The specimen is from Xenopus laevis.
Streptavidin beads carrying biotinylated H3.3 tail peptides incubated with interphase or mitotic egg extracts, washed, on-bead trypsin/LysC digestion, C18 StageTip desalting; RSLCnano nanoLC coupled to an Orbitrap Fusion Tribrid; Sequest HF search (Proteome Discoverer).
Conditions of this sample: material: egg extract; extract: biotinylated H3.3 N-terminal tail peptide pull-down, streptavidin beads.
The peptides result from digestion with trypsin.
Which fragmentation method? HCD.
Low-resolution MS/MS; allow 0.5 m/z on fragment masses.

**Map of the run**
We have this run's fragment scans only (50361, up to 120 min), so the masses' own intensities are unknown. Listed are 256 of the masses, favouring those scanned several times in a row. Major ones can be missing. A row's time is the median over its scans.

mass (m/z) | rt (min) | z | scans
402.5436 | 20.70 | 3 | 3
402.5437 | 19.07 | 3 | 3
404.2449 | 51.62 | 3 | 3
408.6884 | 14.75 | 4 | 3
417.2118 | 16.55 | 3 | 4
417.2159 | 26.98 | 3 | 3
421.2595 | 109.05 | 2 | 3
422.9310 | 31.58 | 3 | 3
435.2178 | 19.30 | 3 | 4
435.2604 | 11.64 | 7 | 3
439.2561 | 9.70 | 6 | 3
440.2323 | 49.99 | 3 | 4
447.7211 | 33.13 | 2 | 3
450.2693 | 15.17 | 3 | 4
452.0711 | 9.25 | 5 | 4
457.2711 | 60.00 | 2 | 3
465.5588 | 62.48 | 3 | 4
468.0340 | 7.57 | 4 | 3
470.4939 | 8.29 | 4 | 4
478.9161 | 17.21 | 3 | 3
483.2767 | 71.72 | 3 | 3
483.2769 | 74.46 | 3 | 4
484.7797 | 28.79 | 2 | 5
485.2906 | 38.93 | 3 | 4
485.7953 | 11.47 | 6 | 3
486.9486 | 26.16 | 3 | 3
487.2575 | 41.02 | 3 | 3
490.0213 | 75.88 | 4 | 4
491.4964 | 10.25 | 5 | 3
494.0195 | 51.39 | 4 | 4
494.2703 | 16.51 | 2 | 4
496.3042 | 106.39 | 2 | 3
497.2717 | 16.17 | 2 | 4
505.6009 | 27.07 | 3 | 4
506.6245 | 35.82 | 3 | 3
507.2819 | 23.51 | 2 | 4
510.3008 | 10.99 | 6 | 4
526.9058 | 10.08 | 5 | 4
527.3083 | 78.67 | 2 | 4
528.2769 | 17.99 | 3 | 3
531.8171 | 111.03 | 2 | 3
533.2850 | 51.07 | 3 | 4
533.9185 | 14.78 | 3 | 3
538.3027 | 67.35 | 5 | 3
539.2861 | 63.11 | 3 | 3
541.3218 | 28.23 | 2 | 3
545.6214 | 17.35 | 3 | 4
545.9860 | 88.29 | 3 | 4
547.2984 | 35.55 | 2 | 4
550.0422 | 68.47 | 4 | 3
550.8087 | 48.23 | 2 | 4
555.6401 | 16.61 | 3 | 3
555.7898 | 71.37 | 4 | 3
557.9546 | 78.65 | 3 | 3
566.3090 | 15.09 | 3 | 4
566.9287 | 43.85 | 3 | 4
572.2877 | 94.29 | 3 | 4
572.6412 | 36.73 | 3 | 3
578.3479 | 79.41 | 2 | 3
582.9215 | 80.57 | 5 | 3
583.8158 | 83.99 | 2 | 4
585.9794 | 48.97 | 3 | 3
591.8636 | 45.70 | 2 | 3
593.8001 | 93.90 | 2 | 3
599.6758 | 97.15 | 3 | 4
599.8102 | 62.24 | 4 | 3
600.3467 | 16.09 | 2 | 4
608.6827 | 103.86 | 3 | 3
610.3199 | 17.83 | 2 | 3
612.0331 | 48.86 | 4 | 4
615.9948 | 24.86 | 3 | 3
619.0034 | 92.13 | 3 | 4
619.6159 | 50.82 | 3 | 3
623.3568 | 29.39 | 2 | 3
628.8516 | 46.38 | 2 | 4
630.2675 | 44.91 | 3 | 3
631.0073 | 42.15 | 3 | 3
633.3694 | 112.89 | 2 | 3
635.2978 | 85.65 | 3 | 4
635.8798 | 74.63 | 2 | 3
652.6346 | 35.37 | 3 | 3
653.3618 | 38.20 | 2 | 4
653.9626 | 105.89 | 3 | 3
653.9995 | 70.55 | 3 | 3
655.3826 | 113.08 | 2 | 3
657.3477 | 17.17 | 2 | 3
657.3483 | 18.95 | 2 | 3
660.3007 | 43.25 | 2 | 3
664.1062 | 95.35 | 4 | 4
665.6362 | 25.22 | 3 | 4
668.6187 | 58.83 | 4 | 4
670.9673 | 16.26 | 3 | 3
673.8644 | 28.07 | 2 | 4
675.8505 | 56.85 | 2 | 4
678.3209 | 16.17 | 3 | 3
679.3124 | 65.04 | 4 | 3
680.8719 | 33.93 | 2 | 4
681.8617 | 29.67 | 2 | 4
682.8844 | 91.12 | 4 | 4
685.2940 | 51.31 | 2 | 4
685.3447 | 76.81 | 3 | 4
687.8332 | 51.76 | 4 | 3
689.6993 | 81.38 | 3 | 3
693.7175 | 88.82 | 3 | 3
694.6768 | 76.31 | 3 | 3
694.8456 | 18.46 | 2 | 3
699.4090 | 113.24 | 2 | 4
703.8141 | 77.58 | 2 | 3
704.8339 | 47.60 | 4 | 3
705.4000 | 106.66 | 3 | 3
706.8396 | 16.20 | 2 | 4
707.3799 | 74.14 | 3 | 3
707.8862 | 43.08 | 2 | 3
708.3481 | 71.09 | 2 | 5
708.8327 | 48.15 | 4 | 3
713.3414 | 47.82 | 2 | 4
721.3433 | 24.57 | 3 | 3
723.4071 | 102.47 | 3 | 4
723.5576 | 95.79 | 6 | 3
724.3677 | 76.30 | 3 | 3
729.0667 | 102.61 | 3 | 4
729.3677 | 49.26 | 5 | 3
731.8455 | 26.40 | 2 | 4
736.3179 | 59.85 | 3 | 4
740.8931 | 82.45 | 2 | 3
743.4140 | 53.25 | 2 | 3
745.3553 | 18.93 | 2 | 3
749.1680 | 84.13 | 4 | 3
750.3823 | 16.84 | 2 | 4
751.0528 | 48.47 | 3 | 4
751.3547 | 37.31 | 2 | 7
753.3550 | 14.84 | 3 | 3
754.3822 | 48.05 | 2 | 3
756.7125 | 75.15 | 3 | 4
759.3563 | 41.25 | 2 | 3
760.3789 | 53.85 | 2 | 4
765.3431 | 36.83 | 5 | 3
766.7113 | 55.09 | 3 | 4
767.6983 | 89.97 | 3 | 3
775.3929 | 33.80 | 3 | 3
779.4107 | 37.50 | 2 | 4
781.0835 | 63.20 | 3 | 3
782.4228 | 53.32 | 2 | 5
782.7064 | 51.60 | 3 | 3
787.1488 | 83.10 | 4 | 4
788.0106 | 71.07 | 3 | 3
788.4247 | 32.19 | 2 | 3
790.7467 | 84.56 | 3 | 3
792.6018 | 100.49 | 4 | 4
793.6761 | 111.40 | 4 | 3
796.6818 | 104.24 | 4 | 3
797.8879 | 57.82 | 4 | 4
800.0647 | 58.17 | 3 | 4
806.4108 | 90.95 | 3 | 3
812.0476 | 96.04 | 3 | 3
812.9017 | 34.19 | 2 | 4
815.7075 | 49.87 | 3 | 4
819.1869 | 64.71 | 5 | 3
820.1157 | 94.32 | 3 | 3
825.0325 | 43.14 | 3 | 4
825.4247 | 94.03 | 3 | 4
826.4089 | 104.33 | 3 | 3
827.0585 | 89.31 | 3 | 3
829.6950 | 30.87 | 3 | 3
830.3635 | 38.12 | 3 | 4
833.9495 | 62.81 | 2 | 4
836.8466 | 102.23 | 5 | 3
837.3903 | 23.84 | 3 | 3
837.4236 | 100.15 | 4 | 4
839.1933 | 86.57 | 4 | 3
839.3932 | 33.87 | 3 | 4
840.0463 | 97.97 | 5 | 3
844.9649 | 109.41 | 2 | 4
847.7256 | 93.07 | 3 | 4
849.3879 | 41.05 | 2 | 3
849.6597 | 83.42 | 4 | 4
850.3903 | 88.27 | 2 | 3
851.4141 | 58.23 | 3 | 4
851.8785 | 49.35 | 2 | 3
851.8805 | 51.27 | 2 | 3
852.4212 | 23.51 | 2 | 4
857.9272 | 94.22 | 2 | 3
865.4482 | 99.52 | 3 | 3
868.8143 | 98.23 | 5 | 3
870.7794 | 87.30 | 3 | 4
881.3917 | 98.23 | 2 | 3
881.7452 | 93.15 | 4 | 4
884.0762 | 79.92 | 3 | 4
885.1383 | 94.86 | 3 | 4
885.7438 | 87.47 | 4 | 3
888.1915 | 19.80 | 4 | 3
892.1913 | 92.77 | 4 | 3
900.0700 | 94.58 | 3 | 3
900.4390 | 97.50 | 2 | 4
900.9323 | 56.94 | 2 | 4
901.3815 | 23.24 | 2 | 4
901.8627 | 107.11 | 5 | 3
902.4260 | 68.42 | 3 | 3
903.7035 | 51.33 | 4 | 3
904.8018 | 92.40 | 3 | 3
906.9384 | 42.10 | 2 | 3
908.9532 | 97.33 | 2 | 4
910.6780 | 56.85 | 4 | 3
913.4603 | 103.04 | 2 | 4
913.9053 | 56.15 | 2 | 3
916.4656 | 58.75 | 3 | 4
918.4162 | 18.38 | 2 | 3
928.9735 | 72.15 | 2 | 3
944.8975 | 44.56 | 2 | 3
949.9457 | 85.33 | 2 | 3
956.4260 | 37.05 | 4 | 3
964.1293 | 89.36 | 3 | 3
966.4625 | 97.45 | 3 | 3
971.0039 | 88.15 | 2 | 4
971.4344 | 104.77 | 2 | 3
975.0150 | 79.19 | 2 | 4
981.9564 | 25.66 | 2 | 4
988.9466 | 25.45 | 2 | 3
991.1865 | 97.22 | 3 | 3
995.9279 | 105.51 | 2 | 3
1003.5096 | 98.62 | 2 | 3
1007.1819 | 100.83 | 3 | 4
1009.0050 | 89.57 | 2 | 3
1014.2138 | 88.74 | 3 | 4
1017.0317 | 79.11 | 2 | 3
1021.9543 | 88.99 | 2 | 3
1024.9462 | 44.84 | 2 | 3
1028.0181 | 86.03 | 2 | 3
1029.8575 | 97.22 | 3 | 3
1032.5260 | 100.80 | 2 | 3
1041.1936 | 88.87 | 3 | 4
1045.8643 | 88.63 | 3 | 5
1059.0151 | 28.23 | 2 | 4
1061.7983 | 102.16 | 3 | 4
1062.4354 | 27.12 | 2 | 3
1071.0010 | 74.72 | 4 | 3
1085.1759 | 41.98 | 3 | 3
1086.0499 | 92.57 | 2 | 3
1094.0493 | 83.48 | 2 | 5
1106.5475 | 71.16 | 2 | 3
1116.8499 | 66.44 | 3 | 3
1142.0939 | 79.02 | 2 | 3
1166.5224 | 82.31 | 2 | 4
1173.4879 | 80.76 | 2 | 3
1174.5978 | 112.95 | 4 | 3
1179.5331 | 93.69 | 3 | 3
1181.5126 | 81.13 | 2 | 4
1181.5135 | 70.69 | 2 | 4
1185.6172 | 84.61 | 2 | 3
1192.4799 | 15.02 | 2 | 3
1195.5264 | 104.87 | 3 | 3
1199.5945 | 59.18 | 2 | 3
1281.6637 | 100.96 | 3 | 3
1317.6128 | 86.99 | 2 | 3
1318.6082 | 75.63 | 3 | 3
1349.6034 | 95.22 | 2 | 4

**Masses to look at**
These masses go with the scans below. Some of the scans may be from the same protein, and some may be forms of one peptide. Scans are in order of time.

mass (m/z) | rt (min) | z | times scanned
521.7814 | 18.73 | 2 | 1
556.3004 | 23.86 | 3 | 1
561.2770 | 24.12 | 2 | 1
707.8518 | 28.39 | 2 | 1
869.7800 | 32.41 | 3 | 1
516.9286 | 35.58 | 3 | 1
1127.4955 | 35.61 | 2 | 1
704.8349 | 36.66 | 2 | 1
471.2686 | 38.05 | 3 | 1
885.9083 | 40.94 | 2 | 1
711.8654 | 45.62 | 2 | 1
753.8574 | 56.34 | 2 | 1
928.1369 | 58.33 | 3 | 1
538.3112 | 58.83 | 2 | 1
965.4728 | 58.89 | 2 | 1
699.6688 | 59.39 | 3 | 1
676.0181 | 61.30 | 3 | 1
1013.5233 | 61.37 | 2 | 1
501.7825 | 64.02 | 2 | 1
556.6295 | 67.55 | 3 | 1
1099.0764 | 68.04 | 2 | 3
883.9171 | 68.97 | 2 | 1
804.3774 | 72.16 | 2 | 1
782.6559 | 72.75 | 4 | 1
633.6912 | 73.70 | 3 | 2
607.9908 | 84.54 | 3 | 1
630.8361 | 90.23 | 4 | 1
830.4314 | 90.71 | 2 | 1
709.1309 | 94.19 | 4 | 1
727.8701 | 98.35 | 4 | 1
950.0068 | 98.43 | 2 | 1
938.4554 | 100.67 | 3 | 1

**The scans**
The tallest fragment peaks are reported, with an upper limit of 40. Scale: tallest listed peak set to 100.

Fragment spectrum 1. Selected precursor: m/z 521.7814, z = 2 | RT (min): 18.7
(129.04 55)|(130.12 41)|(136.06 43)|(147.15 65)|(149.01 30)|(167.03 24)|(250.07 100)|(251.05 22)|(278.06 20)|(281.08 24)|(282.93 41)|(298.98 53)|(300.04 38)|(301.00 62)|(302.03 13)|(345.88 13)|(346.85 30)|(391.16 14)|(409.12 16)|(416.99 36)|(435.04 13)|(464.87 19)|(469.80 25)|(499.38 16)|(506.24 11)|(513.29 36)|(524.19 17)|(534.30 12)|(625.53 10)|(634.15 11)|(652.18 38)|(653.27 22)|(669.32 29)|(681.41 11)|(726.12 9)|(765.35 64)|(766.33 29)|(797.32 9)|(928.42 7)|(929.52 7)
Peak annotations:
m/z 147.15: y1 +K
m/z 409.12: y3 +YV
m/z 524.19: y4 +D
m/z 652.18: y5 +K
m/z 765.35: y6 +I
m/z 928.42: y7 +Y
m/z 464.87: y7++
m/z 278.06: b2 +NY
m/z 391.16: b3 +I
m/z 797.32: b6 +KDY
m/z 129.04: y1-H2O
m/z 506.24: y4-H2O
m/z 250.07: a2
m/z 136.06: imm. Y
m/z 766.33: y6 M+1
Leading candidate: NYIKDYVK (0.99)
Protein: Translationally-controlled tumor protein homolog (tpt1, Q7ZYF2)

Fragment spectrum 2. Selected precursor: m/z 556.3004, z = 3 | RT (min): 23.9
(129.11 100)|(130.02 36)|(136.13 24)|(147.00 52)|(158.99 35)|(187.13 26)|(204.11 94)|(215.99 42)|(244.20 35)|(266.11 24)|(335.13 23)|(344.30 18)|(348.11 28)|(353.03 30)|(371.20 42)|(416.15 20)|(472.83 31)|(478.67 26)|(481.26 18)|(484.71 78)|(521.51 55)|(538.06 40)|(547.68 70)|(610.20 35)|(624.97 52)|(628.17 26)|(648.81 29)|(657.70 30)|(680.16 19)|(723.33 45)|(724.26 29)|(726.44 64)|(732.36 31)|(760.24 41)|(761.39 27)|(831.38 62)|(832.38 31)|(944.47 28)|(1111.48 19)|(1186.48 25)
Peak annotations:
m/z 147.00: y1 +K
m/z 204.11: y2 +G
m/z 760.24: y7
m/z 831.38: y8 +A
m/z 416.15: y8++
m/z 944.47: y9 +L
m/z 472.83: y9++
m/z 1186.48: y11 +EL
m/z 657.70: y12++ +Q
m/z 726.44: y13++ +H
m/z 484.71: y13+++
m/z 215.99: b2 +SQ
m/z 353.03: b3 +H
m/z 481.26: b4 +Q
m/z 610.20: b5 +E
m/z 723.33: b6 +L
m/z 732.36: b13++
m/z 648.81: y12-H2O++
m/z 478.67: y13-H2O+++
m/z 335.13: b3-H2O
m/z 832.38: y8 M+1
Leading candidate: SQHQELLATIRADGK (0.99)
Protein: ATP synthase F(1) complex subunit alpha, mitochondrial (atp5f1a, P08428)

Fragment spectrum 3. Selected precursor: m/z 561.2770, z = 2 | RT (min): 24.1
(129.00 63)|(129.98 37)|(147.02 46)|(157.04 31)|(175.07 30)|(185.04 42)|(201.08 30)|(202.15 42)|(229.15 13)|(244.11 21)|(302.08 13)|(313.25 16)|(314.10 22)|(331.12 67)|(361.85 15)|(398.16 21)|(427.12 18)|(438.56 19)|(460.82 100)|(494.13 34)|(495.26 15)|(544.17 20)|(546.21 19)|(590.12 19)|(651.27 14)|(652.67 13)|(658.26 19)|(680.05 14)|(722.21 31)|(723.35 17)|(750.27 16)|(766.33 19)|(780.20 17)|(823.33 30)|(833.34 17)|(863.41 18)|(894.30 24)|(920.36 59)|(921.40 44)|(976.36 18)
Peak annotations:
m/z 147.02: y1 +K
m/z 331.12: y3 +PS
m/z 494.13: y4 +Y
m/z 722.21: y6 +DI
m/z 361.85: y6++
m/z 823.33: y7 +T
m/z 920.36: y8 +P
m/z 460.82: y8++
m/z 202.15: b2 +SN
m/z 129.00: y1-H2O
m/z 314.10: y3-NH3
m/z 185.04: b2-NH3
m/z 495.26: y4 M+1
m/z 723.35: y6 M+1
m/z 921.40: y8 M+1
Leading candidate: SNPTDIYPSK (0.95)
Protein: Tuberin (tsc2.L, A0A8J1LV85)

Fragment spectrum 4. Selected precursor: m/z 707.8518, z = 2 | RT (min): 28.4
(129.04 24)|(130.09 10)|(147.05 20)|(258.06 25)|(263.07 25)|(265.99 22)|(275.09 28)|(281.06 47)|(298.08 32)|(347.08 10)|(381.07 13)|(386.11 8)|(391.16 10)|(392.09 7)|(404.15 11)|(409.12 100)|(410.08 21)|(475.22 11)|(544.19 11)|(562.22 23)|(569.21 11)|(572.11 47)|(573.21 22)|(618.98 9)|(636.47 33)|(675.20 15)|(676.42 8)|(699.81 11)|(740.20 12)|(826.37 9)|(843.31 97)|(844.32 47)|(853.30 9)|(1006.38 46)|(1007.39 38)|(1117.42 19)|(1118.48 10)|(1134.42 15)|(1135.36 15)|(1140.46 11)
Peak annotations:
m/z 147.05: y1 +K
m/z 275.09: y2 +Q
m/z 404.15: y3 +E
m/z 475.22: y4 +A
m/z 562.22: y5 +S
m/z 675.20: y6 +L
m/z 843.31: y8 +PA
m/z 1006.38: y9 +Y
m/z 1134.42: y10 +Q
m/z 636.47: y11++ +H
m/z 281.06: b2 +[Acetyl]-TH
m/z 409.12: b3 +Q
m/z 572.11: b4 +Y
m/z 740.20: b6 +PA
m/z 853.30: b7 +L
m/z 1140.46: b10 +SAE
m/z 129.04: y1-H2O
m/z 258.06: y2-NH3
m/z 386.11: y3-H2O
m/z 826.37: y8-NH3
m/z 1117.42: y10-NH3
m/z 263.07: b2-H2O
m/z 391.16: b3-H2O
m/z 381.07: a3
m/z 544.19: a4 or y5-H2O
m/z 410.08: b3 M+1
m/z 573.21: b4 M+1
m/z 844.32: y8 M+1
m/z 1118.48: y10-NH3 M+1
Leading candidate: [Acetyl]-THQYPALSAEQK (0.99)
Protein: Fructose-bisphosphate aldolase (aldoc.L, Q9PSX0)

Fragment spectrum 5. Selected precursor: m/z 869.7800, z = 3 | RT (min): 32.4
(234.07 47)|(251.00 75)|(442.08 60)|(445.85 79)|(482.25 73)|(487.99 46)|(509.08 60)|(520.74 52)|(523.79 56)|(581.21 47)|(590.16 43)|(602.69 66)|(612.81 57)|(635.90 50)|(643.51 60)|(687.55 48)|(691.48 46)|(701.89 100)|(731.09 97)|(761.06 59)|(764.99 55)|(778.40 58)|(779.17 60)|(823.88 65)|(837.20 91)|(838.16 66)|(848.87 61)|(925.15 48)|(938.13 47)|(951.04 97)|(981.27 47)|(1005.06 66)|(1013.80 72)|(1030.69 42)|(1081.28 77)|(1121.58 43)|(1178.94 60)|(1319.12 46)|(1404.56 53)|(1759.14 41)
Peak annotations:
m/z 837.20: y8
m/z 951.04: y9 +N
m/z 602.69: y12++ +PGV
m/z 1178.94: y23++
m/z 779.17: b15++
m/z 1013.80: b20++
m/z 251.00: b2 or y2-H2O
m/z 701.89: b13++ or b6
Leading candidate: LHSVHQHYQSAGGPGVNGTVPLTHI as its M+1 isotope (0.30)
Protein: Transcription factor Sox-3-B (sox3-b, Q5FWM3), if the peptide is right

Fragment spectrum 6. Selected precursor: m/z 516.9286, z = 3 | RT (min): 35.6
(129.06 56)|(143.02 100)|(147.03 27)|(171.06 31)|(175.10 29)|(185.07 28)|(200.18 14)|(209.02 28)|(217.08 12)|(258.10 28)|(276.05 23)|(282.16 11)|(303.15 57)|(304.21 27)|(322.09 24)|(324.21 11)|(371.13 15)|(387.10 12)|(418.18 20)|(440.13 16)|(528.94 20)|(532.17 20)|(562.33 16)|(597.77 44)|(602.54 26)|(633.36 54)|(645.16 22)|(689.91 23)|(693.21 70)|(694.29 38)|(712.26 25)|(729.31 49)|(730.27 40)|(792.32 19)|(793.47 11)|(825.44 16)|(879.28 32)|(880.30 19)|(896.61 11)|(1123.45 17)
Peak annotations:
m/z 175.10: y1 +R
m/z 303.15: y2 +K
m/z 418.18: y3 +D
m/z 693.21: y6 +GSM
m/z 792.32: y7 +V
m/z 879.28: y8 +S
m/z 440.13: y8++
m/z 1123.45: y10 +DE
m/z 562.33: y10++
m/z 597.77: y11++ +A
m/z 633.36: y12++ +A
m/z 689.91: y13++ +L
m/z 171.06: b2 +GI
m/z 532.17: y4-NH3
m/z 143.02: a2
m/z 694.29: y6 M+1
m/z 793.47: y7 M+1
m/z 880.30: y8 M+1
Leading candidate: GILAADESVGSMDKR (0.99)
Protein: Fructose-bisphosphate aldolase (aldoc.L, Q9PSX0)

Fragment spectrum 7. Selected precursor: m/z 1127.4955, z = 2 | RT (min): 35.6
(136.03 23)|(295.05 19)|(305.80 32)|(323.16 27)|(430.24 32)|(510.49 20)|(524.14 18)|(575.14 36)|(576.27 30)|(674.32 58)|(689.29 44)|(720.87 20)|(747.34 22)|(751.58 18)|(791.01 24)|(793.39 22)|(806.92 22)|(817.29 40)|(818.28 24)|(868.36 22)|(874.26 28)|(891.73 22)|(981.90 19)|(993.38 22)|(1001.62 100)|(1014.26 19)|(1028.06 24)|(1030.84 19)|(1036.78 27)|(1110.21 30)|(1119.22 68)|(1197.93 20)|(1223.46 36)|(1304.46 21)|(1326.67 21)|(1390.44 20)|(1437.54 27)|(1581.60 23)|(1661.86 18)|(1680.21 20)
Peak annotations:
m/z 575.14: y5
m/z 674.32: y6 +V
m/z 1437.54: y14
m/z 981.90: y20++
m/z 430.24: b3 +YEH
m/z 689.29: b6 +SGD
m/z 817.29: b8 +GA
m/z 874.26: b9 +G
m/z 1304.46: b14
m/z 791.01: b16++ +LY
m/z 1001.62: b20++
m/z 1014.26: b11-H2O
m/z 1661.86: b17-H2O
m/z 818.28: b8 M+1
Leading candidate: YEHSGDGAGSAGQSLYVANHAY (0.90)
Protein: Fructose-bisphosphate aldolase (aldoc.L, Q9PSX0)

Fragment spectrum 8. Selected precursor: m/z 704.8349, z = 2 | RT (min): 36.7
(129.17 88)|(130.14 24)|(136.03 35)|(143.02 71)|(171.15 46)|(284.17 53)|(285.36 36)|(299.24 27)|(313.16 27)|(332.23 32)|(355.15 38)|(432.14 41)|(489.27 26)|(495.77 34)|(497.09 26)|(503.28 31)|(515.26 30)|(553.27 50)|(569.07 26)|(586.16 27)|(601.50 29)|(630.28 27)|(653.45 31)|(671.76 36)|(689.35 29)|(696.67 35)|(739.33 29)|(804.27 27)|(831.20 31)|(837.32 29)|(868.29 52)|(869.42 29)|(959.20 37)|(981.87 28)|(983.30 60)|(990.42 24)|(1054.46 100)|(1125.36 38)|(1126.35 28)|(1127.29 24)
Against scan 6, the neutral mass is about 140.11 Da lighter. Recurring here: that scan's b2. Moved by the same mass: that scan's y6 to 553.27 (y5 here), y8 to 739.33 (y7 here), y10 to 983.30 (y9 here).
Peak annotations:
m/z 553.27: y5
m/z 739.33: y7 +SV
m/z 868.29: y8 +E
m/z 983.30: y9 +D
m/z 1054.46: y10 +A
m/z 1125.36: y11 +A
m/z 171.15: b2 +GI
m/z 284.17: b3 +L
m/z 355.15: b4 +A
m/z 129.17: y1-H2O
m/z 143.02: a2
m/z 869.42: y8 M+1
m/z 1126.35: y11 M+1
Leading candidate: GILAADESVGSM[Oxidation]DK (0.99)
Protein: Fructose-bisphosphate aldolase (aldoc.L, Q9PSX0)

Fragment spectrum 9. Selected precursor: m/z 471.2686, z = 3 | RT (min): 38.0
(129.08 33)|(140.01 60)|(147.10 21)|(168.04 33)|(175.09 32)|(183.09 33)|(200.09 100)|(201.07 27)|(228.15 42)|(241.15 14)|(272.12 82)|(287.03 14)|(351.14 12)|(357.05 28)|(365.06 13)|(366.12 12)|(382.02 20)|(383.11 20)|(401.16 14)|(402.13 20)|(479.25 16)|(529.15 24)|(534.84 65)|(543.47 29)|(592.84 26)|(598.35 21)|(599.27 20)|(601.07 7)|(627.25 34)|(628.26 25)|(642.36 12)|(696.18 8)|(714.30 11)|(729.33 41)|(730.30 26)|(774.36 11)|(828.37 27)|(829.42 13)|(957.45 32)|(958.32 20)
Peak annotations:
m/z 175.09: y1 +R
m/z 272.12: y2 +P
m/z 401.16: y3 +E
m/z 529.15: y4 +K
m/z 642.36: y5 +L
m/z 729.33: y6 +S
m/z 365.06: y6++
m/z 828.37: y7 +V
m/z 957.45: y8 +E
m/z 479.25: y8++
m/z 543.47: y9++ +Q
m/z 592.84: y10++ +V
m/z 228.15: b2 +NL
m/z 200.09: a2
m/z 829.42: y7 M+1
m/z 958.32: y8 M+1
Leading candidate: NLVQEVSLKEPR (0.99)
Protein: Multifunctional protein CAD (cad.L, A0A8J1KQN7)

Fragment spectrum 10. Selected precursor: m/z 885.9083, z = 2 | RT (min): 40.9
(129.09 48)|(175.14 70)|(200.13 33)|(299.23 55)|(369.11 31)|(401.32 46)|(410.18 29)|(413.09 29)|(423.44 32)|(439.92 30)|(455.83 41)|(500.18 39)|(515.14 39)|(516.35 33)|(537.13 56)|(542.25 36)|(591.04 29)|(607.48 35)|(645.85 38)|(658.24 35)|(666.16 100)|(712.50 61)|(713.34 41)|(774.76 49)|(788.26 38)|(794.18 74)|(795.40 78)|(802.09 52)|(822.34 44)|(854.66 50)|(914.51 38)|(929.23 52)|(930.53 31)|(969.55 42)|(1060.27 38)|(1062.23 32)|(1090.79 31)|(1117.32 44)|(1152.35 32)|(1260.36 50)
Peak annotations:
m/z 175.14: y1 +R
m/z 537.13: y4 +NTF
m/z 666.16: y5 +E
m/z 794.18: y6 +K
m/z 1060.27: y8 +C[Trioxidation]D
m/z 1117.32: y9 +G
m/z 413.09: b4
m/z 200.13: a2
Leading candidate: NLANQLGC[Trioxidation]DKENTFR (0.85)
Protein: LOC100101274 protein (cgl.2.L, Q5U4L0)

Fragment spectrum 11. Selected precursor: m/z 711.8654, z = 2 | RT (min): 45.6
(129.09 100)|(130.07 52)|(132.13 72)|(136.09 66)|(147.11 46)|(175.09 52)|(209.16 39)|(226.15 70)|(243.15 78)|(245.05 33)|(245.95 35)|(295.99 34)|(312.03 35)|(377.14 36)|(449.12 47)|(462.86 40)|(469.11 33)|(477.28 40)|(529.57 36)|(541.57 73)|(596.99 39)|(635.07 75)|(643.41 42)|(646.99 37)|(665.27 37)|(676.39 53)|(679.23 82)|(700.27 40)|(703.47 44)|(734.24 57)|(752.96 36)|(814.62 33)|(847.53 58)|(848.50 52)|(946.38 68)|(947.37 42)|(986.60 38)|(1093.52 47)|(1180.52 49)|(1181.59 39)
Peak annotations:
m/z 147.11: y1 +K
m/z 449.12: y5
m/z 635.07: y7 +GE
m/z 734.24: y8 +V
m/z 847.53: y9 +L
m/z 946.38: y10 +V
m/z 1093.52: y11 +F
m/z 1180.52: y12 +S
m/z 243.15: b2 +NQ
m/z 477.28: b4 +SF
m/z 129.09: y1-H2O
m/z 312.03: b3-H2O
m/z 947.37: y10 M+1
m/z 1181.59: y12 M+1
Leading candidate: NQSFVLVGETGSGK (0.99)
Protein: ATP-dependent RNA helicase DHX15 (XELAEV_18008967mg, A0A974I0C3)

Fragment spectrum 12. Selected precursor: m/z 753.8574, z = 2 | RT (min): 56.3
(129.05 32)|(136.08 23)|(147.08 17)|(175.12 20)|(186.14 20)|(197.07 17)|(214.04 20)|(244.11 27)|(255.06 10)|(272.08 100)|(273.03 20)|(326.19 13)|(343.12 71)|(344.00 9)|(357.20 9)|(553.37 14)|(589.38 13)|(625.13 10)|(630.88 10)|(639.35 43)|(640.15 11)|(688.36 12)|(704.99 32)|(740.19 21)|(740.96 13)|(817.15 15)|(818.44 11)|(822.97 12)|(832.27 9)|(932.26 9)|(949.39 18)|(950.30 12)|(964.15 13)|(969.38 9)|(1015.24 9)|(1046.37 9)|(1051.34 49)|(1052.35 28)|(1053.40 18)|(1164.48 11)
Peak annotations:
m/z 175.12: y1 +R
m/z 272.08: y2 +P
m/z 589.38: y5 +DSD
m/z 688.36: y6 +V
m/z 817.15: y7 +E
m/z 964.15: y8 +F
m/z 1051.34: y9 +S
m/z 1164.48: y10 +I
m/z 214.04: b2 +VN
m/z 343.12: b3 +E
m/z 255.06: y2-NH3
m/z 197.07: b2-NH3
m/z 326.19: b3-NH3
m/z 186.14: a2
m/z 1052.35: y9 M+1
Leading candidate: VNEISFEVDSDPR (0.99)
Protein: Multifunctional protein CAD (cad.L, A0A8J1KQN7)

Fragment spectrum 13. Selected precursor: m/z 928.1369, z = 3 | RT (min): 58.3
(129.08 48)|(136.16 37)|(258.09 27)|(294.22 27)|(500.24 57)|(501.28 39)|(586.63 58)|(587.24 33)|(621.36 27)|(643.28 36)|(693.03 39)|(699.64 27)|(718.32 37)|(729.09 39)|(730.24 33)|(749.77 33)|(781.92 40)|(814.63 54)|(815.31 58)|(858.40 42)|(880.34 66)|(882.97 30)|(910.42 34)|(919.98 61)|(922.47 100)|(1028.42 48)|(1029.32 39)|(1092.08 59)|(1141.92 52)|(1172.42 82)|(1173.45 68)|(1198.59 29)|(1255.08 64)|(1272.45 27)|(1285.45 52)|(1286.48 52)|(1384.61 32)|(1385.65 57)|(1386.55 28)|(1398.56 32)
Peak annotations:
m/z 500.24: y4
m/z 858.40: y7 +KET
m/z 1028.42: y9 +GI
m/z 1198.59: y11 +GL
m/z 1384.61: y13 +GE
m/z 693.03: y13++
m/z 749.77: y14++ +L
m/z 258.09: b2 +RT
m/z 880.34: b8
m/z 1172.42: b10 +YE
m/z 586.63: b10++
m/z 1285.45: b11 +I
m/z 643.28: b11++
m/z 1398.56: b12 +L
m/z 699.64: b12++
m/z 1141.92: b21++
m/z 1255.08: b23++ +PQ
m/z 129.08: a1 or y1-H2O
m/z 922.47: precursor-H2O+++
m/z 136.16: imm. Y
m/z 1029.32: y9 M+1
m/z 1173.45: b10 M+1
m/z 1286.48: b11 M+1
Leading candidate: RTGYESGEYEILGEGLGIKETPQQK (0.99)
Protein: Dynactin subunit 2-B (dctn2-b, Q6IRB3)

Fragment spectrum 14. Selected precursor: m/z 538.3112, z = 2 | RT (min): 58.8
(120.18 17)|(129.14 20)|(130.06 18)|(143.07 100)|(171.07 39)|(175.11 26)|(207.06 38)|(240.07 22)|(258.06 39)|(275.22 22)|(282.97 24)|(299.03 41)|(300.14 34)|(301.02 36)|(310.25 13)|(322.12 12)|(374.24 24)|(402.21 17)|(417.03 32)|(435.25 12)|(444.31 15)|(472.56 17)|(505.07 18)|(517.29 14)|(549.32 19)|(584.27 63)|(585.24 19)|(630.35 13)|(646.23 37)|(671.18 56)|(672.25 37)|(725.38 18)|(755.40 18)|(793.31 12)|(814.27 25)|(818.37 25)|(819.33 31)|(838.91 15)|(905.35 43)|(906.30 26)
Peak annotations:
m/z 275.22: y2 +QK
m/z 374.24: y3 +V
m/z 584.27: y5 +PL
m/z 671.18: y6 +S
m/z 818.37: y7 +F
m/z 905.35: y8 +S
m/z 171.07: b2 +GL
m/z 258.06: b3 +S
m/z 240.07: b3-H2O
m/z 143.07: a2
m/z 120.18: imm. F
m/z 585.24: y5 M+1
m/z 906.30: y8 M+1
Leading candidate: GLSFSPLVQK (0.99)
Protein: G2 and S-phase expressed 1 L homeolog (gtse1.L, Q566H8)

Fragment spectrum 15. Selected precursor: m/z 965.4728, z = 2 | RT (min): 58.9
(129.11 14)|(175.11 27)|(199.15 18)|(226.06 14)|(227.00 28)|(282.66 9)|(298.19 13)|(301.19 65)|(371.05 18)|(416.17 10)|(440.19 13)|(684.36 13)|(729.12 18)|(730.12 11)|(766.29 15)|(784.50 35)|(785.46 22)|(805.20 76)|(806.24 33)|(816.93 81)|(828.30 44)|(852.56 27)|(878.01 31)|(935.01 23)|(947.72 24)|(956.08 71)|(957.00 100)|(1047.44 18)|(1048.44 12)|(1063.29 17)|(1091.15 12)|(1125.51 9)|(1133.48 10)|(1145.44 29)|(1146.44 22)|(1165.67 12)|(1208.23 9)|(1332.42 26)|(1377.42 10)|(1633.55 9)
Peak annotations:
m/z 301.19: y3 +PGK
m/z 416.17: y4 +D
m/z 805.20: y7 +PYE
m/z 1133.48: y10 +TQV
m/z 1377.42: y12 +DE
m/z 816.93: y15++ +PGT
m/z 852.56: y16++ +A
m/z 227.00: b2 +LI
m/z 298.19: b3 +A
m/z 1125.51: b11
m/z 129.11: y1-H2O
m/z 199.15: a2
m/z 956.08: precursor-H2O++
m/z 806.24: y7 M+1
Leading candidate: LIAPGTDETQVPYEDPGK (0.90)
Protein: Multifunctional protein CAD (cad.L, A0A8J1KQN7)

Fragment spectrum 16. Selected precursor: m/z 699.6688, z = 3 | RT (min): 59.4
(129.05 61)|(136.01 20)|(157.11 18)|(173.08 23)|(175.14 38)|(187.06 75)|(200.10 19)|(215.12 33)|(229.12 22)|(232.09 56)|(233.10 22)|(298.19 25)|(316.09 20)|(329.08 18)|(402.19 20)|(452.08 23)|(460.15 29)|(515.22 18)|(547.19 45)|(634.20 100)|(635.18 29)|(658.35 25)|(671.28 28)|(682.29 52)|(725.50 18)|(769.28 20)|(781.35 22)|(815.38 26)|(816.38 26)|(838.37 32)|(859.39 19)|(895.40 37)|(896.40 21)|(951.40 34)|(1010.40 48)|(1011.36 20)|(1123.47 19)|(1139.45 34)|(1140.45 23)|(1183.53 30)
Peak annotations:
m/z 175.14: y1 +R
m/z 232.09: y2 +G
m/z 547.19: y5 +SID
m/z 634.20: y6 +S
m/z 781.35: y7 +F
m/z 895.40: y8 +N
m/z 1010.40: y9 +D
m/z 1139.45: y10 +E
m/z 859.39: b8
m/z 157.11: y1-H2O
m/z 329.08: y3-H2O
m/z 460.15: y4 or b4
m/z 635.18: y6 M+1
m/z 896.40: y8 M+1
m/z 1011.36: y9 M+1
m/z 1140.45: y10 M+1
Leading candidate: AMKENLATVEDNFSSIDGR (0.99)
Protein: Dynactin subunit 2-B (dctn2-b, Q6IRB3)

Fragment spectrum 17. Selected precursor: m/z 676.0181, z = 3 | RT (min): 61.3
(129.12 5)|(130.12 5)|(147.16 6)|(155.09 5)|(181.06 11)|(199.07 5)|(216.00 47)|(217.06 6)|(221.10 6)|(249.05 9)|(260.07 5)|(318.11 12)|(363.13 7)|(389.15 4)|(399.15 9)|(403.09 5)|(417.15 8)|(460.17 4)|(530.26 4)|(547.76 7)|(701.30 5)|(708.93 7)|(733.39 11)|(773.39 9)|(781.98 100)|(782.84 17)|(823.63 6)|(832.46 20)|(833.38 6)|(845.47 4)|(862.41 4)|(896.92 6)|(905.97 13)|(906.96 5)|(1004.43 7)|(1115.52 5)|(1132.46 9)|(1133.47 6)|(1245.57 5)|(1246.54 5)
Peak annotations:
m/z 147.16: y1 +K
m/z 701.30: y6
m/z 1132.46: y9 +QFR
m/z 1245.57: y10 +I
m/z 733.39: y12++ +GY
m/z 781.98: y13++ +P
m/z 832.46: y14++ +T
m/z 905.97: y15++ +F
m/z 216.00: b2 +SQ
m/z 363.13: b3 +F
m/z 129.12: y1-H2O
m/z 1115.52: y9-NH3
m/z 896.92: y15-H2O++
m/z 199.07: b2-NH3
m/z 773.39: y13-NH3++ or y13-H2O++
m/z 1133.47: y9 M+1
Leading candidate: SQFTPGYIQFRPINTEK (0.99)
Protein: LOC100101274 protein (cgl.2.L, Q5U4L0)

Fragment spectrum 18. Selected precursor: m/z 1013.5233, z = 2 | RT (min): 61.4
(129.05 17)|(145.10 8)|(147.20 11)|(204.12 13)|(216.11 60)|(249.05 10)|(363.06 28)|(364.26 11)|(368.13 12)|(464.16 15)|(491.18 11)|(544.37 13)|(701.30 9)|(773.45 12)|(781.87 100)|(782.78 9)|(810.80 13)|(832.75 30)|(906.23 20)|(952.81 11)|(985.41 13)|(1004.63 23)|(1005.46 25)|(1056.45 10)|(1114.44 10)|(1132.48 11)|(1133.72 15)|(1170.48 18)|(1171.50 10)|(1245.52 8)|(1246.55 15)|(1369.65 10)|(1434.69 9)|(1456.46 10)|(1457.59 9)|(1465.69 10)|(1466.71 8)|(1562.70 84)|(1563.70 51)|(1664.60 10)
The same neutral mass as scan 17, at another charge and at about the same time. Recurring here: scan 17's b3, y1, y6, y9, y10, y13++, y14++ and y15++.
Peak annotations:
m/z 147.20: y1 +K
m/z 491.18: y4 +NTE
m/z 701.30: y6 +PI
m/z 1132.48: y9 +QFR
m/z 1245.52: y10 +I
m/z 1465.69: y12 +GY
m/z 1562.70: y13 +P
m/z 781.87: y13++
m/z 832.75: y14++ +T
m/z 906.23: y15++ +F
m/z 216.11: b2 +SQ
m/z 363.06: b3 +F
m/z 464.16: b4 +T
m/z 129.05: y1-H2O
m/z 1114.44: y9-H2O
m/z 544.37: b5-NH3
m/z 1005.46: b9-NH3
m/z 1466.71: y12 M+1
m/z 1563.70: y13 M+1
Leading candidate: SQFTPGYIQFRPINTEK (0.99)
Protein: LOC100101274 protein (cgl.2.L, Q5U4L0)

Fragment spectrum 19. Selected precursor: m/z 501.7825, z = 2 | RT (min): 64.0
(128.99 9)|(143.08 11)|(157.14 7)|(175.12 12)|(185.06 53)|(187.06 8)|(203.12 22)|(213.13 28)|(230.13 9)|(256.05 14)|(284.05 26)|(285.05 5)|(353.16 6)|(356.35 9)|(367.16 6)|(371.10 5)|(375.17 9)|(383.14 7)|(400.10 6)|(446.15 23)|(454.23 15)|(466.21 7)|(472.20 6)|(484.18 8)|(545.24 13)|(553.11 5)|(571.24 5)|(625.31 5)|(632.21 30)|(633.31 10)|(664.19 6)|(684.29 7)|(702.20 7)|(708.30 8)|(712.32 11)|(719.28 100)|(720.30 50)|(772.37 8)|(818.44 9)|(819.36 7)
Peak annotations:
m/z 175.12: y1 +R
m/z 375.17: y3 +SL
m/z 446.15: y4 +A
m/z 545.24: y5 +V
m/z 632.21: y6 +S
m/z 719.28: y7 +S
m/z 818.44: y8 +V
m/z 185.06: b2 +[Acetyl]-AA
m/z 284.05: b3 +V
m/z 371.10: b4 +S
m/z 702.20: y7-NH3
m/z 353.16: b4-H2O
m/z 256.05: a3
m/z 633.31: y6 M+1
m/z 720.30: y7 M+1
Leading candidate: [Acetyl]-AAVSSVASLR (0.99)
Protein: Polyadenylate-binding protein 2-A (pabpn1-a, Q9DDY9) (or a close relative)

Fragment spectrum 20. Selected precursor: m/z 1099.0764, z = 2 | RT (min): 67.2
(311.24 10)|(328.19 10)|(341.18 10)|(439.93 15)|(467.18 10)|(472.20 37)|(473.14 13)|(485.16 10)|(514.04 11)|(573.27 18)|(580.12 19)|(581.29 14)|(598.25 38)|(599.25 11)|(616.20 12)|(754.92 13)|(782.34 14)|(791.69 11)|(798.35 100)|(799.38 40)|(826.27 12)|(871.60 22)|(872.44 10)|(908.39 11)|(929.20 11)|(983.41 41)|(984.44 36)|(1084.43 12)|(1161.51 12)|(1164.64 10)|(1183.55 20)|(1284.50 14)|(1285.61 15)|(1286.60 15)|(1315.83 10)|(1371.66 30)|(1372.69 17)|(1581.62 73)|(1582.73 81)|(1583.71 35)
Peak annotations:
m/z 472.20: y4
m/z 573.27: y5 +T
m/z 798.35: y8 +PGA
m/z 983.41: y10 +GQ
m/z 1183.55: y12 +SI
m/z 1284.50: y13 +T
m/z 1371.66: y14 +S
m/z 1581.62: y16 +PL
m/z 791.69: y16++
m/z 616.20: b7
m/z 826.27: b9 +PL
m/z 908.39: y9-H2O
m/z 782.34: y16-H2O++
m/z 598.25: b7-H2O
m/z 473.14: y4 M+1
m/z 599.25: b7-H2O M+1
m/z 799.38: y8 M+1
m/z 1372.69: y14 M+1
m/z 1582.73: y16 M+1
Leading candidate: AGSLEGTPLSTSIGQPGATPVTR (0.90)
Protein: Tuberin (tsc2.L, A0A8J1LV85)

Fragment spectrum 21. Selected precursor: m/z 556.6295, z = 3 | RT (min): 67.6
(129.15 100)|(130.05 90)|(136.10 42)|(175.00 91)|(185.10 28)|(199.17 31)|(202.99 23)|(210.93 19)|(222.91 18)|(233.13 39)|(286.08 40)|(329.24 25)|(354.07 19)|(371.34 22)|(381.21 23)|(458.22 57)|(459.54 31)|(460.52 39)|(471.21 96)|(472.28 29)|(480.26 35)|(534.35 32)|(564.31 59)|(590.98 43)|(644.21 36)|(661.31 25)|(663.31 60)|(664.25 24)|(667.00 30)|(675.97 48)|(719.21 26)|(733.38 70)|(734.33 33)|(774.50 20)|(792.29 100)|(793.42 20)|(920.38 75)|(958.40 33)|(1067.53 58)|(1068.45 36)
Peak annotations:
m/z 175.00: y1 +R
m/z 663.31: y6
m/z 792.29: y7 +E
m/z 920.38: y8 +K
m/z 460.52: y8++
m/z 1067.53: y9 +F
m/z 534.35: y9++
m/z 590.98: y10++ +L
m/z 675.97: y12++ +GI
m/z 733.38: y13++ +D
m/z 202.99: b2 +TT
m/z 185.10: b2-H2O
m/z 664.25: y6 M+1
m/z 793.42: y7 M+1
m/z 1068.45: y9 M+1
Leading candidate: TTDGILFKEGGNLFR (0.99)
Protein: LOC100101274 protein (cgl.2.L, Q5U4L0)

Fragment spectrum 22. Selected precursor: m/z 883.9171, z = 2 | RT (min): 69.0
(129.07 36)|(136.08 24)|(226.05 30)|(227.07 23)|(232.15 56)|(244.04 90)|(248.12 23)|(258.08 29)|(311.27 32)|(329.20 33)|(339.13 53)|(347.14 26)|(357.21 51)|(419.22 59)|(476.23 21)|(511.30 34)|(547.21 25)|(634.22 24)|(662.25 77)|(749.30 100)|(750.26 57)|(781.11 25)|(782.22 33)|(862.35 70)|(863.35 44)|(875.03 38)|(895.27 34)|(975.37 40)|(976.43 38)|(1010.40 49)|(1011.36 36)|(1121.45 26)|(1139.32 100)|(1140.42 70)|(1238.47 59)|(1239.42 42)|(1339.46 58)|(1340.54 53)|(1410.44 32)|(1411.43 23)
Compared with scan 16, the neutral mass is about 330.16 Da lighter. The peaks in common include that scan's y2, y5, y6, y7, y8, y9 and y10.
Peak annotations:
m/z 232.15: y2 +GR
m/z 347.14: y3 +D
m/z 547.21: y5 +SI
m/z 634.22: y6 +S
m/z 781.11: y7 +F
m/z 895.27: y8 +N
m/z 1010.40: y9 +D
m/z 1139.32: y10 +E
m/z 1238.47: y11 +V
m/z 1339.46: y12 +T
m/z 1410.44: y13 +A
m/z 244.04: b2 +EN
m/z 357.21: b3 +L
m/z 1121.45: y10-H2O
m/z 226.05: b2-H2O
m/z 339.13: b3-H2O
m/z 511.30: b5-H2O
m/z 329.20: a3
m/z 875.03: precursor-H2O++
m/z 1011.36: y9 M+1
m/z 1140.42: y10 M+1
m/z 1239.42: y11 M+1
m/z 1340.54: y12 M+1
m/z 1411.43: y13 M+1
Leading candidate: ENLATVEDNFSSIDGR (0.99)
Protein: Dynactin subunit 2-B (dctn2-b, Q6IRB3)

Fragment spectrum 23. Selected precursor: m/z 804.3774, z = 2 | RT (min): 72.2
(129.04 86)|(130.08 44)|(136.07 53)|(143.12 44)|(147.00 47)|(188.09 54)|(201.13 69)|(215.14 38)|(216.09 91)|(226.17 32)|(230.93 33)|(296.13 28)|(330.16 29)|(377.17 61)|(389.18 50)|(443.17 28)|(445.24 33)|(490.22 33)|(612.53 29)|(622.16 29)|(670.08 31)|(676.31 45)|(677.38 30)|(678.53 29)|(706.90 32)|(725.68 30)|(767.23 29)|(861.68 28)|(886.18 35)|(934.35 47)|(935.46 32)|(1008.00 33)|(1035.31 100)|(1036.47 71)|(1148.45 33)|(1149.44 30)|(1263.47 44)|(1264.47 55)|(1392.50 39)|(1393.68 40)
Peak annotations:
m/z 147.00: y1 +K
m/z 377.17: y3 +TE
m/z 490.22: y4 +L
m/z 676.31: y5 +W
m/z 934.35: y7 +EE
m/z 1035.31: y8 +T
m/z 1148.45: y9 +L
m/z 1263.47: y10 +D
m/z 1392.50: y11 +E
m/z 216.09: b2 +NT
m/z 129.04: y1-H2O
m/z 443.17: b4-NH3
m/z 188.09: a2
m/z 935.46: y7 M+1
m/z 1036.47: y8 M+1
m/z 1149.44: y9 M+1
m/z 1393.68: y11 M+1
Leading candidate: NTEDLTEEWLTEK (0.99)
Protein: Glia maturation factor (XELAEV_18039651mg, A0A974C8L7)

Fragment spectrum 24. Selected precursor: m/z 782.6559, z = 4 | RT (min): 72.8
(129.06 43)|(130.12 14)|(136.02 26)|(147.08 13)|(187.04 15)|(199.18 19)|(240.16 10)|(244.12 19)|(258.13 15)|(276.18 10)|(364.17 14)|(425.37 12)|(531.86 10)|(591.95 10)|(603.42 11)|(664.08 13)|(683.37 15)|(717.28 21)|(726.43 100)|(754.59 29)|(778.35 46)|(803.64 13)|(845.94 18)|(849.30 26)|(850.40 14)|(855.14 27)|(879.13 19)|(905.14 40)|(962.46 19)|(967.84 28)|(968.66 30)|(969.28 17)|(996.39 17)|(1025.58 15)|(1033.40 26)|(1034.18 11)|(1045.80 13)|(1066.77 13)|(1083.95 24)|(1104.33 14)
Peak annotations:
m/z 147.08: y1 +K
m/z 276.18: y2 +E
m/z 664.08: y6
m/z 726.43: y13++
m/z 855.14: y15++ +EK
m/z 969.28: y17++ +EV
m/z 1033.40: y18++ +Q
m/z 1083.95: y19++ +T
m/z 803.64: y21+++ +EL
m/z 364.17: b3 +LLH
m/z 849.30: b7
m/z 425.37: b7++
m/z 962.46: b8 +L
m/z 1104.33: b19++
m/z 129.06: y1-H2O
m/z 258.13: y2-H2O
m/z 199.18: a2
m/z 778.35: precursor-H2O++++
m/z 850.40: b7 M+1
Leading candidate: LLHEVQELTQEVEKTQSTLKESATEEK (0.99)
Protein: Dynactin subunit 2-B (dctn2-b, Q6IRB3)

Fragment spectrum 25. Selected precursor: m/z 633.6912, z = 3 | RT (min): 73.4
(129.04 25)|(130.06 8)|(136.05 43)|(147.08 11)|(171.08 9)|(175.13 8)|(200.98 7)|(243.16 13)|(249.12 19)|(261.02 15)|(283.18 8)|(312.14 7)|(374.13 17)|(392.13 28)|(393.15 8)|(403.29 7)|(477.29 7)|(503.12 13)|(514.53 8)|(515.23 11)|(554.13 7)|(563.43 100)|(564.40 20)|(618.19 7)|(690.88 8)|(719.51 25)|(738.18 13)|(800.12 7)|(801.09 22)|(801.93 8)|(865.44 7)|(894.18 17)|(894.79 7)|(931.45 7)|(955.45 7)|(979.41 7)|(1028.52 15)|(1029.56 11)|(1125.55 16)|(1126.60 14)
Peak annotations:
m/z 147.08: y1 +K
m/z 503.12: y4 +DLK
m/z 931.45: y9
m/z 1028.52: y10 +P
m/z 515.23: y10++
m/z 1125.55: y11 +P
m/z 563.43: y11++
m/z 392.13: b3 +LYD
m/z 618.19: b5 +IL
m/z 129.04: y1-H2O
m/z 374.13: b3-H2O
m/z 249.12: a2
m/z 477.29: a4
m/z 136.05: imm. Y
m/z 393.15: b3 M+1
m/z 1029.56: y10 M+1
m/z 1126.60: y11 M+1
Leading candidate: LYDILGVPPGASVNDLKK (0.90)
Protein: DnaJ homolog subfamily A member 2 (dnaja2.L, Q7ZWL4)

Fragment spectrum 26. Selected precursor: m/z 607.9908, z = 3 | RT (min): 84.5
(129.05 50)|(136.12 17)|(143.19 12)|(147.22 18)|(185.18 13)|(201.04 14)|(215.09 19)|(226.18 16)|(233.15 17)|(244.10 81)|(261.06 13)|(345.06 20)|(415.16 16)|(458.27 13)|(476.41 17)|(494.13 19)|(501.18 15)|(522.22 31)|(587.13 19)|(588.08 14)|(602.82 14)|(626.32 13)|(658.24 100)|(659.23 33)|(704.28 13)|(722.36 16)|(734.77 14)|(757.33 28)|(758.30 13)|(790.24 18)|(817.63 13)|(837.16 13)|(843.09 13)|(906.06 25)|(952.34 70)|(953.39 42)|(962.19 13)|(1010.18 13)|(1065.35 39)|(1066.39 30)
Peak annotations:
m/z 147.22: y1 +K
m/z 244.10: y2 +P
m/z 345.06: y3 +T
m/z 458.27: y4 +I
m/z 587.13: y5 +E
m/z 658.24: y6 +A
m/z 757.33: y7 +V
m/z 522.22: b5
m/z 722.36: b7 +TV
m/z 837.16: b8 +D
m/z 952.34: b9 +D
m/z 1065.35: b10 +L
m/z 790.24: b15++
m/z 704.28: b7-H2O
m/z 494.13: a5
m/z 129.05: a2 or y1-H2O
m/z 659.23: y6 M+1
m/z 758.30: y7 M+1
m/z 953.39: b9 M+1
m/z 1066.39: b10 M+1
Leading candidate: GVEHVTVDDLVAEITPK (0.99)
Protein: Transcription and mRNA export factor ENY2 (eny2, Q3KPT5)

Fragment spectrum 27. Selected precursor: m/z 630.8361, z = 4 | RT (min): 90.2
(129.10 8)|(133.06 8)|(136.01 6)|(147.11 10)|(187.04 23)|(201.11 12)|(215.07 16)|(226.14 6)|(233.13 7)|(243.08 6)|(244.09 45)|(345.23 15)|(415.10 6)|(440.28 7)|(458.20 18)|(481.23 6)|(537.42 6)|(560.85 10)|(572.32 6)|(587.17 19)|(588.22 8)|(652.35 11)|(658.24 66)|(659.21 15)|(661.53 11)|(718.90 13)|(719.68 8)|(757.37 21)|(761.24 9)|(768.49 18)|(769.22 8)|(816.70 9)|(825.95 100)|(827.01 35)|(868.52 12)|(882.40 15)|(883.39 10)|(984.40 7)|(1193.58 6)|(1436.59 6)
Compared with scan 26, the neutral mass is about 698.36 Da heavier. The peaks in common include scan 26's y1, y2, y3, y4, y5, y6 and y7.
Peak annotations:
m/z 147.11: y1 +K
m/z 244.09: y2 +P
m/z 345.23: y3 +T
m/z 458.20: y4 +I
m/z 587.17: y5 +E
m/z 658.24: y6 +A
m/z 757.37: y7 +V
m/z 769.22: y14++
m/z 215.07: b2 +DV
m/z 984.40: b9
m/z 661.53: b12++ +HVT
m/z 768.49: b14++ +VD
m/z 825.95: b15++ +D
m/z 882.40: b16++ +L
m/z 129.10: y1-H2O
m/z 226.14: y2-H2O
m/z 440.28: y4-H2O
m/z 652.35: b12-H2O++
m/z 187.04: a2
m/z 588.22: y5 M+1
m/z 659.21: y6 M+1
Leading candidate: DVINEKGVEHVTVDDLVAEITPK (0.99)
Protein: Transcription and mRNA export factor ENY2 (eny2, Q3KPT5)

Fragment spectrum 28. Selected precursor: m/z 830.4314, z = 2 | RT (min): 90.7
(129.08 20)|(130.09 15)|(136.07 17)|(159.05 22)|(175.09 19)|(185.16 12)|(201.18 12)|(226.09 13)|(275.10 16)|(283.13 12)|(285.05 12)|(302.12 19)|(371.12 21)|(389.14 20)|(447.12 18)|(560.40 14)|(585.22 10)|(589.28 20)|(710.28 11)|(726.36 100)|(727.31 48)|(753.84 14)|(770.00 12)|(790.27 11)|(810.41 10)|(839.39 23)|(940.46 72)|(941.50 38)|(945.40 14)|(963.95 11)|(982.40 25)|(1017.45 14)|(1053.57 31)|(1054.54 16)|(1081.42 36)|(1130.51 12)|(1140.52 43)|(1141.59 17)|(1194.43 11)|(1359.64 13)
Peak annotations:
m/z 175.09: y1 +R
m/z 726.36: y6
m/z 839.39: y7 +L
m/z 940.46: y8 +T
m/z 1053.57: y9 +I
m/z 1140.52: y10 +S
m/z 302.12: b2 +WD
m/z 389.14: b3 +S
m/z 371.12: b3-H2O
m/z 589.28: b5-H2O
m/z 285.05: y2-H2O or b2-NH3
m/z 727.31: y6 M+1
m/z 941.50: y8 M+1
m/z 1054.54: y9 M+1
m/z 1141.59: y10 M+1
Leading candidate: WDSMSITLPQVVQR (0.99)
Protein: Dynactin subunit 2-B (dctn2-b, Q6IRB3)

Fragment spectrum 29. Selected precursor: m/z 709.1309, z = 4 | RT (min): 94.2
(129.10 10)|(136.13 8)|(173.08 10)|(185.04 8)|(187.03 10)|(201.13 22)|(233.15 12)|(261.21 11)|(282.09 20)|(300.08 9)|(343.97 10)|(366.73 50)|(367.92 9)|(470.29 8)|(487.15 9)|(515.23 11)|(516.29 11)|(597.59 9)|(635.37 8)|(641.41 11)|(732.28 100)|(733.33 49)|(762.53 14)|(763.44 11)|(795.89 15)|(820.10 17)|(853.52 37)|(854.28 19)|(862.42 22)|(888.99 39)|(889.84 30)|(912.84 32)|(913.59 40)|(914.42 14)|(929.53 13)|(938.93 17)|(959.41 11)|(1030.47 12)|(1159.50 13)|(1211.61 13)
Peak annotations:
m/z 261.21: y5++
m/z 635.37: y7 +GG
m/z 732.28: y8 +P
m/z 366.73: y8++
m/z 641.41: b6
m/z 1211.61: b11
m/z 795.89: b14++ +SEY
m/z 853.52: b15++ +D
m/z 888.99: b16++ +A
m/z 938.93: b17++ +V
m/z 129.10: y1-H2O
m/z 201.13: y2-NH3
m/z 929.53: b17-H2O++
m/z 136.13: imm. Y
m/z 733.33: y8 M+1
Leading candidate: GNIKDLKDLDVSEYDAVIIPGGFGVAK (0.90)
Protein: DJ-1/PfpI domain-containing protein (XELAEV_18038698mg, A0A974C6H4)

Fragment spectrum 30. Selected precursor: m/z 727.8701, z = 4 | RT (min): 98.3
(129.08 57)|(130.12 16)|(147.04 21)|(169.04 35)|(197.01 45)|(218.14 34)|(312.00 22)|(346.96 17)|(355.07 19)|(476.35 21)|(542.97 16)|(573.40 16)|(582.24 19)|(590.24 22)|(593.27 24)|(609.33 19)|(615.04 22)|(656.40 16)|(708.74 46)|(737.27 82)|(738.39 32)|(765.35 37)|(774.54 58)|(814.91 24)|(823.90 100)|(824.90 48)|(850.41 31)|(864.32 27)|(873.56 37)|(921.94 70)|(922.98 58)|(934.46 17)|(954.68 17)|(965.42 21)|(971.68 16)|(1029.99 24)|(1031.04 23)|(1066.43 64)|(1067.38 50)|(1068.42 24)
Peak annotations:
m/z 147.04: y1 +K
m/z 218.14: y2 +A
m/z 593.27: y5 +VFE
m/z 765.35: y7 +GD
m/z 864.32: y8 +V
m/z 965.42: y9 +T
m/z 708.74: y13++
m/z 774.54: y14++ +M
m/z 823.90: y15++ +V
m/z 873.56: y16++ +V
m/z 921.94: y17++ +P
m/z 615.04: y17+++
m/z 1029.99: y19++ +TD
m/z 590.24: b5
m/z 737.27: b6 +F
m/z 850.41: b7 +I
m/z 476.35: b8++ +T
m/z 1066.43: b9 +D
m/z 582.24: b10++ +P
m/z 129.08: y1-H2O
m/z 814.91: y15-H2O++
m/z 934.46: b8-NH3
m/z 738.39: b6 M+1
m/z 1067.38: b9 M+1
Leading candidate: KFEQGFITDPVVMSLNHTVGDVFEAK (0.99)
Protein: Inosine-5'-monophosphate dehydrogenase (impdh1.L, A0A8J1MIL3)

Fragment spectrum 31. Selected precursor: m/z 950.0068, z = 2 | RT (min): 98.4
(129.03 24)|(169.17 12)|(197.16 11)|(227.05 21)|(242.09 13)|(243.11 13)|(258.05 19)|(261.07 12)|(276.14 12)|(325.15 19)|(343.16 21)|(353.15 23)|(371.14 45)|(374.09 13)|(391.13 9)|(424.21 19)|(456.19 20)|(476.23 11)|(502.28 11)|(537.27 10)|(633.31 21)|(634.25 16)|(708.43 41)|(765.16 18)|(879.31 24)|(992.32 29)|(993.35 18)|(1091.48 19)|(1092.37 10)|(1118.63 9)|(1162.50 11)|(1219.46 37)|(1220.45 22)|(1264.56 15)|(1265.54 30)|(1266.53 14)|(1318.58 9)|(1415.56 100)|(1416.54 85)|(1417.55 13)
Peak annotations:
m/z 261.07: y3 +GGK
m/z 476.23: y5 +NT
m/z 765.16: y8 +CAD
m/z 879.31: y9 +N
m/z 992.32: y10 +I
m/z 1091.48: y11 +V
m/z 1162.50: y12 +A
m/z 1219.46: y13 +G
m/z 1318.58: y14 +V
m/z 1415.56: y15 +P
m/z 708.43: y15++
m/z 371.14: b4
m/z 129.03: y1-H2O
m/z 243.11: y3-H2O
m/z 537.27: y11-H2O++
m/z 353.15: b4-H2O
m/z 343.16: a4
m/z 456.19: a5
m/z 993.35: y10 M+1
m/z 1092.37: y11 M+1
m/z 1220.45: y13 M+1
m/z 1416.54: y15 M+1
Leading candidate: ISLGLPVGAVINCADNTGGK (0.98)
Protein: Large ribosomal subunit protein uL14 (rpl23.S, Q6GNH1)

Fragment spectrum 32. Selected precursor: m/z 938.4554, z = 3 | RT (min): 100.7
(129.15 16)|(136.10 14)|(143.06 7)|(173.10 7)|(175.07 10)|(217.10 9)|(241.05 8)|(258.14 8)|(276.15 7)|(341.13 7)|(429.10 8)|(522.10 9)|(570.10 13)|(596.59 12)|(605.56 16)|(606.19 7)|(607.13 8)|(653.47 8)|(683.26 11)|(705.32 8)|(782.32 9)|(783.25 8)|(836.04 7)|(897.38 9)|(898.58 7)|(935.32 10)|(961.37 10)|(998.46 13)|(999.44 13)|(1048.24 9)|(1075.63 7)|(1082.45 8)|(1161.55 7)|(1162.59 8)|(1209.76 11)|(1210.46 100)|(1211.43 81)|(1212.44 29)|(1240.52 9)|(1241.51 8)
Peak annotations:
m/z 175.07: y1 +R
m/z 276.15: y2 +T
m/z 570.10: y4 +YM
m/z 683.26: y5 +L
m/z 782.32: y6 +V
m/z 897.38: y7 +D
m/z 998.46: y8 +T
m/z 1210.46: y10 +PD
m/z 606.19: y10++
m/z 961.37: b8
m/z 1161.55: b10 +SI
m/z 258.14: y2-H2O
m/z 143.06: a2
m/z 136.10: imm. Y
m/z 1211.43: y10 M+1
Leading candidate: GIKQEEFESIEEALPDTDVLYMTR (0.90)
Protein: Multifunctional protein CAD (cad.L, A0A8J1KQN7)

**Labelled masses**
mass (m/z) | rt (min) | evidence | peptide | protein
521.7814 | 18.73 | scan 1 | NYIKDYVK | tpt1
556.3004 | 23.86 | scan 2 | SQHQELLATIRADGK | atp5f1a
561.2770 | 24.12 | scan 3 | SNPTDIYPSK | tsc2.L
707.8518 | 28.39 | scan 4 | [Acetyl]-THQYPALSAEQK | aldoc.L
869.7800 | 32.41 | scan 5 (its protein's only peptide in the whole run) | LHSVHQHYQSAGGPGVNGTVPLTHI as its M+1 isotope (only a guess) | sox3-b, if the peptide is right (rests on one peptide)
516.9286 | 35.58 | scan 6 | GILAADESVGSMDKR | aldoc.L
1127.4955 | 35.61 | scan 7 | YEHSGDGAGSAGQSLYVANHAY | aldoc.L
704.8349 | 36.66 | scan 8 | GILAADESVGSM[Oxidation]DK | aldoc.L
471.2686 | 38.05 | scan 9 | NLVQEVSLKEPR | cad.L
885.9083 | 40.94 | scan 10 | NLANQLGC[Trioxidation]DKENTFR | cgl.2.L
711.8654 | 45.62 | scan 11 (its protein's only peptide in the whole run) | NQSFVLVGETGSGK | ATP-dependent RNA helicase DHX15 (A0A974I0C3) (rests on one peptide)
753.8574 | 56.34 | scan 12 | VNEISFEVDSDPR | cad.L
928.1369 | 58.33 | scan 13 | RTGYESGEYEILGEGLGIKETPQQK | dctn2-b
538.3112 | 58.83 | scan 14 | GLSFSPLVQK | gtse1.L
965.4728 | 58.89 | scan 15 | LIAPGTDETQVPYEDPGK | cad.L
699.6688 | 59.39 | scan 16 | AMKENLATVEDNFSSIDGR | dctn2-b
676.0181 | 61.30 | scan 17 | SQFTPGYIQFRPINTEK | cgl.2.L
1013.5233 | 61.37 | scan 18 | SQFTPGYIQFRPINTEK | cgl.2.L
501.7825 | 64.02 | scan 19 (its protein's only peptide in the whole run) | [Acetyl]-AAVSSVASLR | pabpn1-a (or a close relative) (rests on one peptide)
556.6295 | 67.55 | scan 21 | TTDGILFKEGGNLFR | cgl.2.L
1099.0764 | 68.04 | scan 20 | AGSLEGTPLSTSIGQPGATPVTR | tsc2.L
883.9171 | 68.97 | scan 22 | ENLATVEDNFSSIDGR | dctn2-b
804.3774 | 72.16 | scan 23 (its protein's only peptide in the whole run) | NTEDLTEEWLTEK | Glia maturation factor (A0A974C8L7) (rests on one peptide)
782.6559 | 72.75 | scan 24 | LLHEVQELTQEVEKTQSTLKESATEEK | dctn2-b
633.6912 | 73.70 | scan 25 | LYDILGVPPGASVNDLKK | dnaja2.L
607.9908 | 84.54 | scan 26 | GVEHVTVDDLVAEITPK | eny2
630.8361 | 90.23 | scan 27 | DVINEKGVEHVTVDDLVAEITPK | eny2
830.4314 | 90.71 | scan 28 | WDSMSITLPQVVQR | dctn2-b
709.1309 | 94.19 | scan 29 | GNIKDLKDLDVSEYDAVIIPGGFGVAK | DJ-1/PfpI domain-containing protein (A0A974C6H4)
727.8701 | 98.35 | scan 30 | KFEQGFITDPVVMSLNHTVGDVFEAK | impdh1.L
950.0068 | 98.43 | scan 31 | ISLGLPVGAVINCADNTGGK | rpl23.S
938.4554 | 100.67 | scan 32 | GIKQEEFESIEEALPDTDVLYMTR | cad.L

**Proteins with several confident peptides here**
- Scans 3 and 20: 2 peptides of Tuberin (tsc2.L, A0A8J1LV85). These scans cover residues 1134-1156 and 1733-1742 of its 1810 residues.
- Scans 4, 6, 7 and 8: 4 peptides of Fructose-bisphosphate aldolase (aldoc.L, Q9PSX0). These scans cover residues 2-13, 29-43 and 343-364 of its 364 residues.
- Scans 9, 12, 15 and 32: 4 peptides of Multifunctional protein CAD (cad.L, A0A8J1KQN7). These scans cover residues 141-158, 160-171, 2146-2169 and 2211-2223 of its 2248 residues.
- Scans 10, 17, 18 and 21: 3 peptides of LOC100101274 protein (cgl.2.L, Q5U4L0). These scans cover residues 32-46, 178-192 and 236-252 of its 320 residues.
- Scans 13, 16, 22, 24 and 28: 5 peptides of Dynactin subunit 2-B (dctn2-b, Q6IRB3). These scans cover residues 78-102, 106-132, 321-334 and 379-397 of its 403 residues.
- Scans 26 and 27: 2 peptides of Transcription and mRNA export factor ENY2 (eny2, Q3KPT5). These scans cover residues 47-69 of its 96 residues.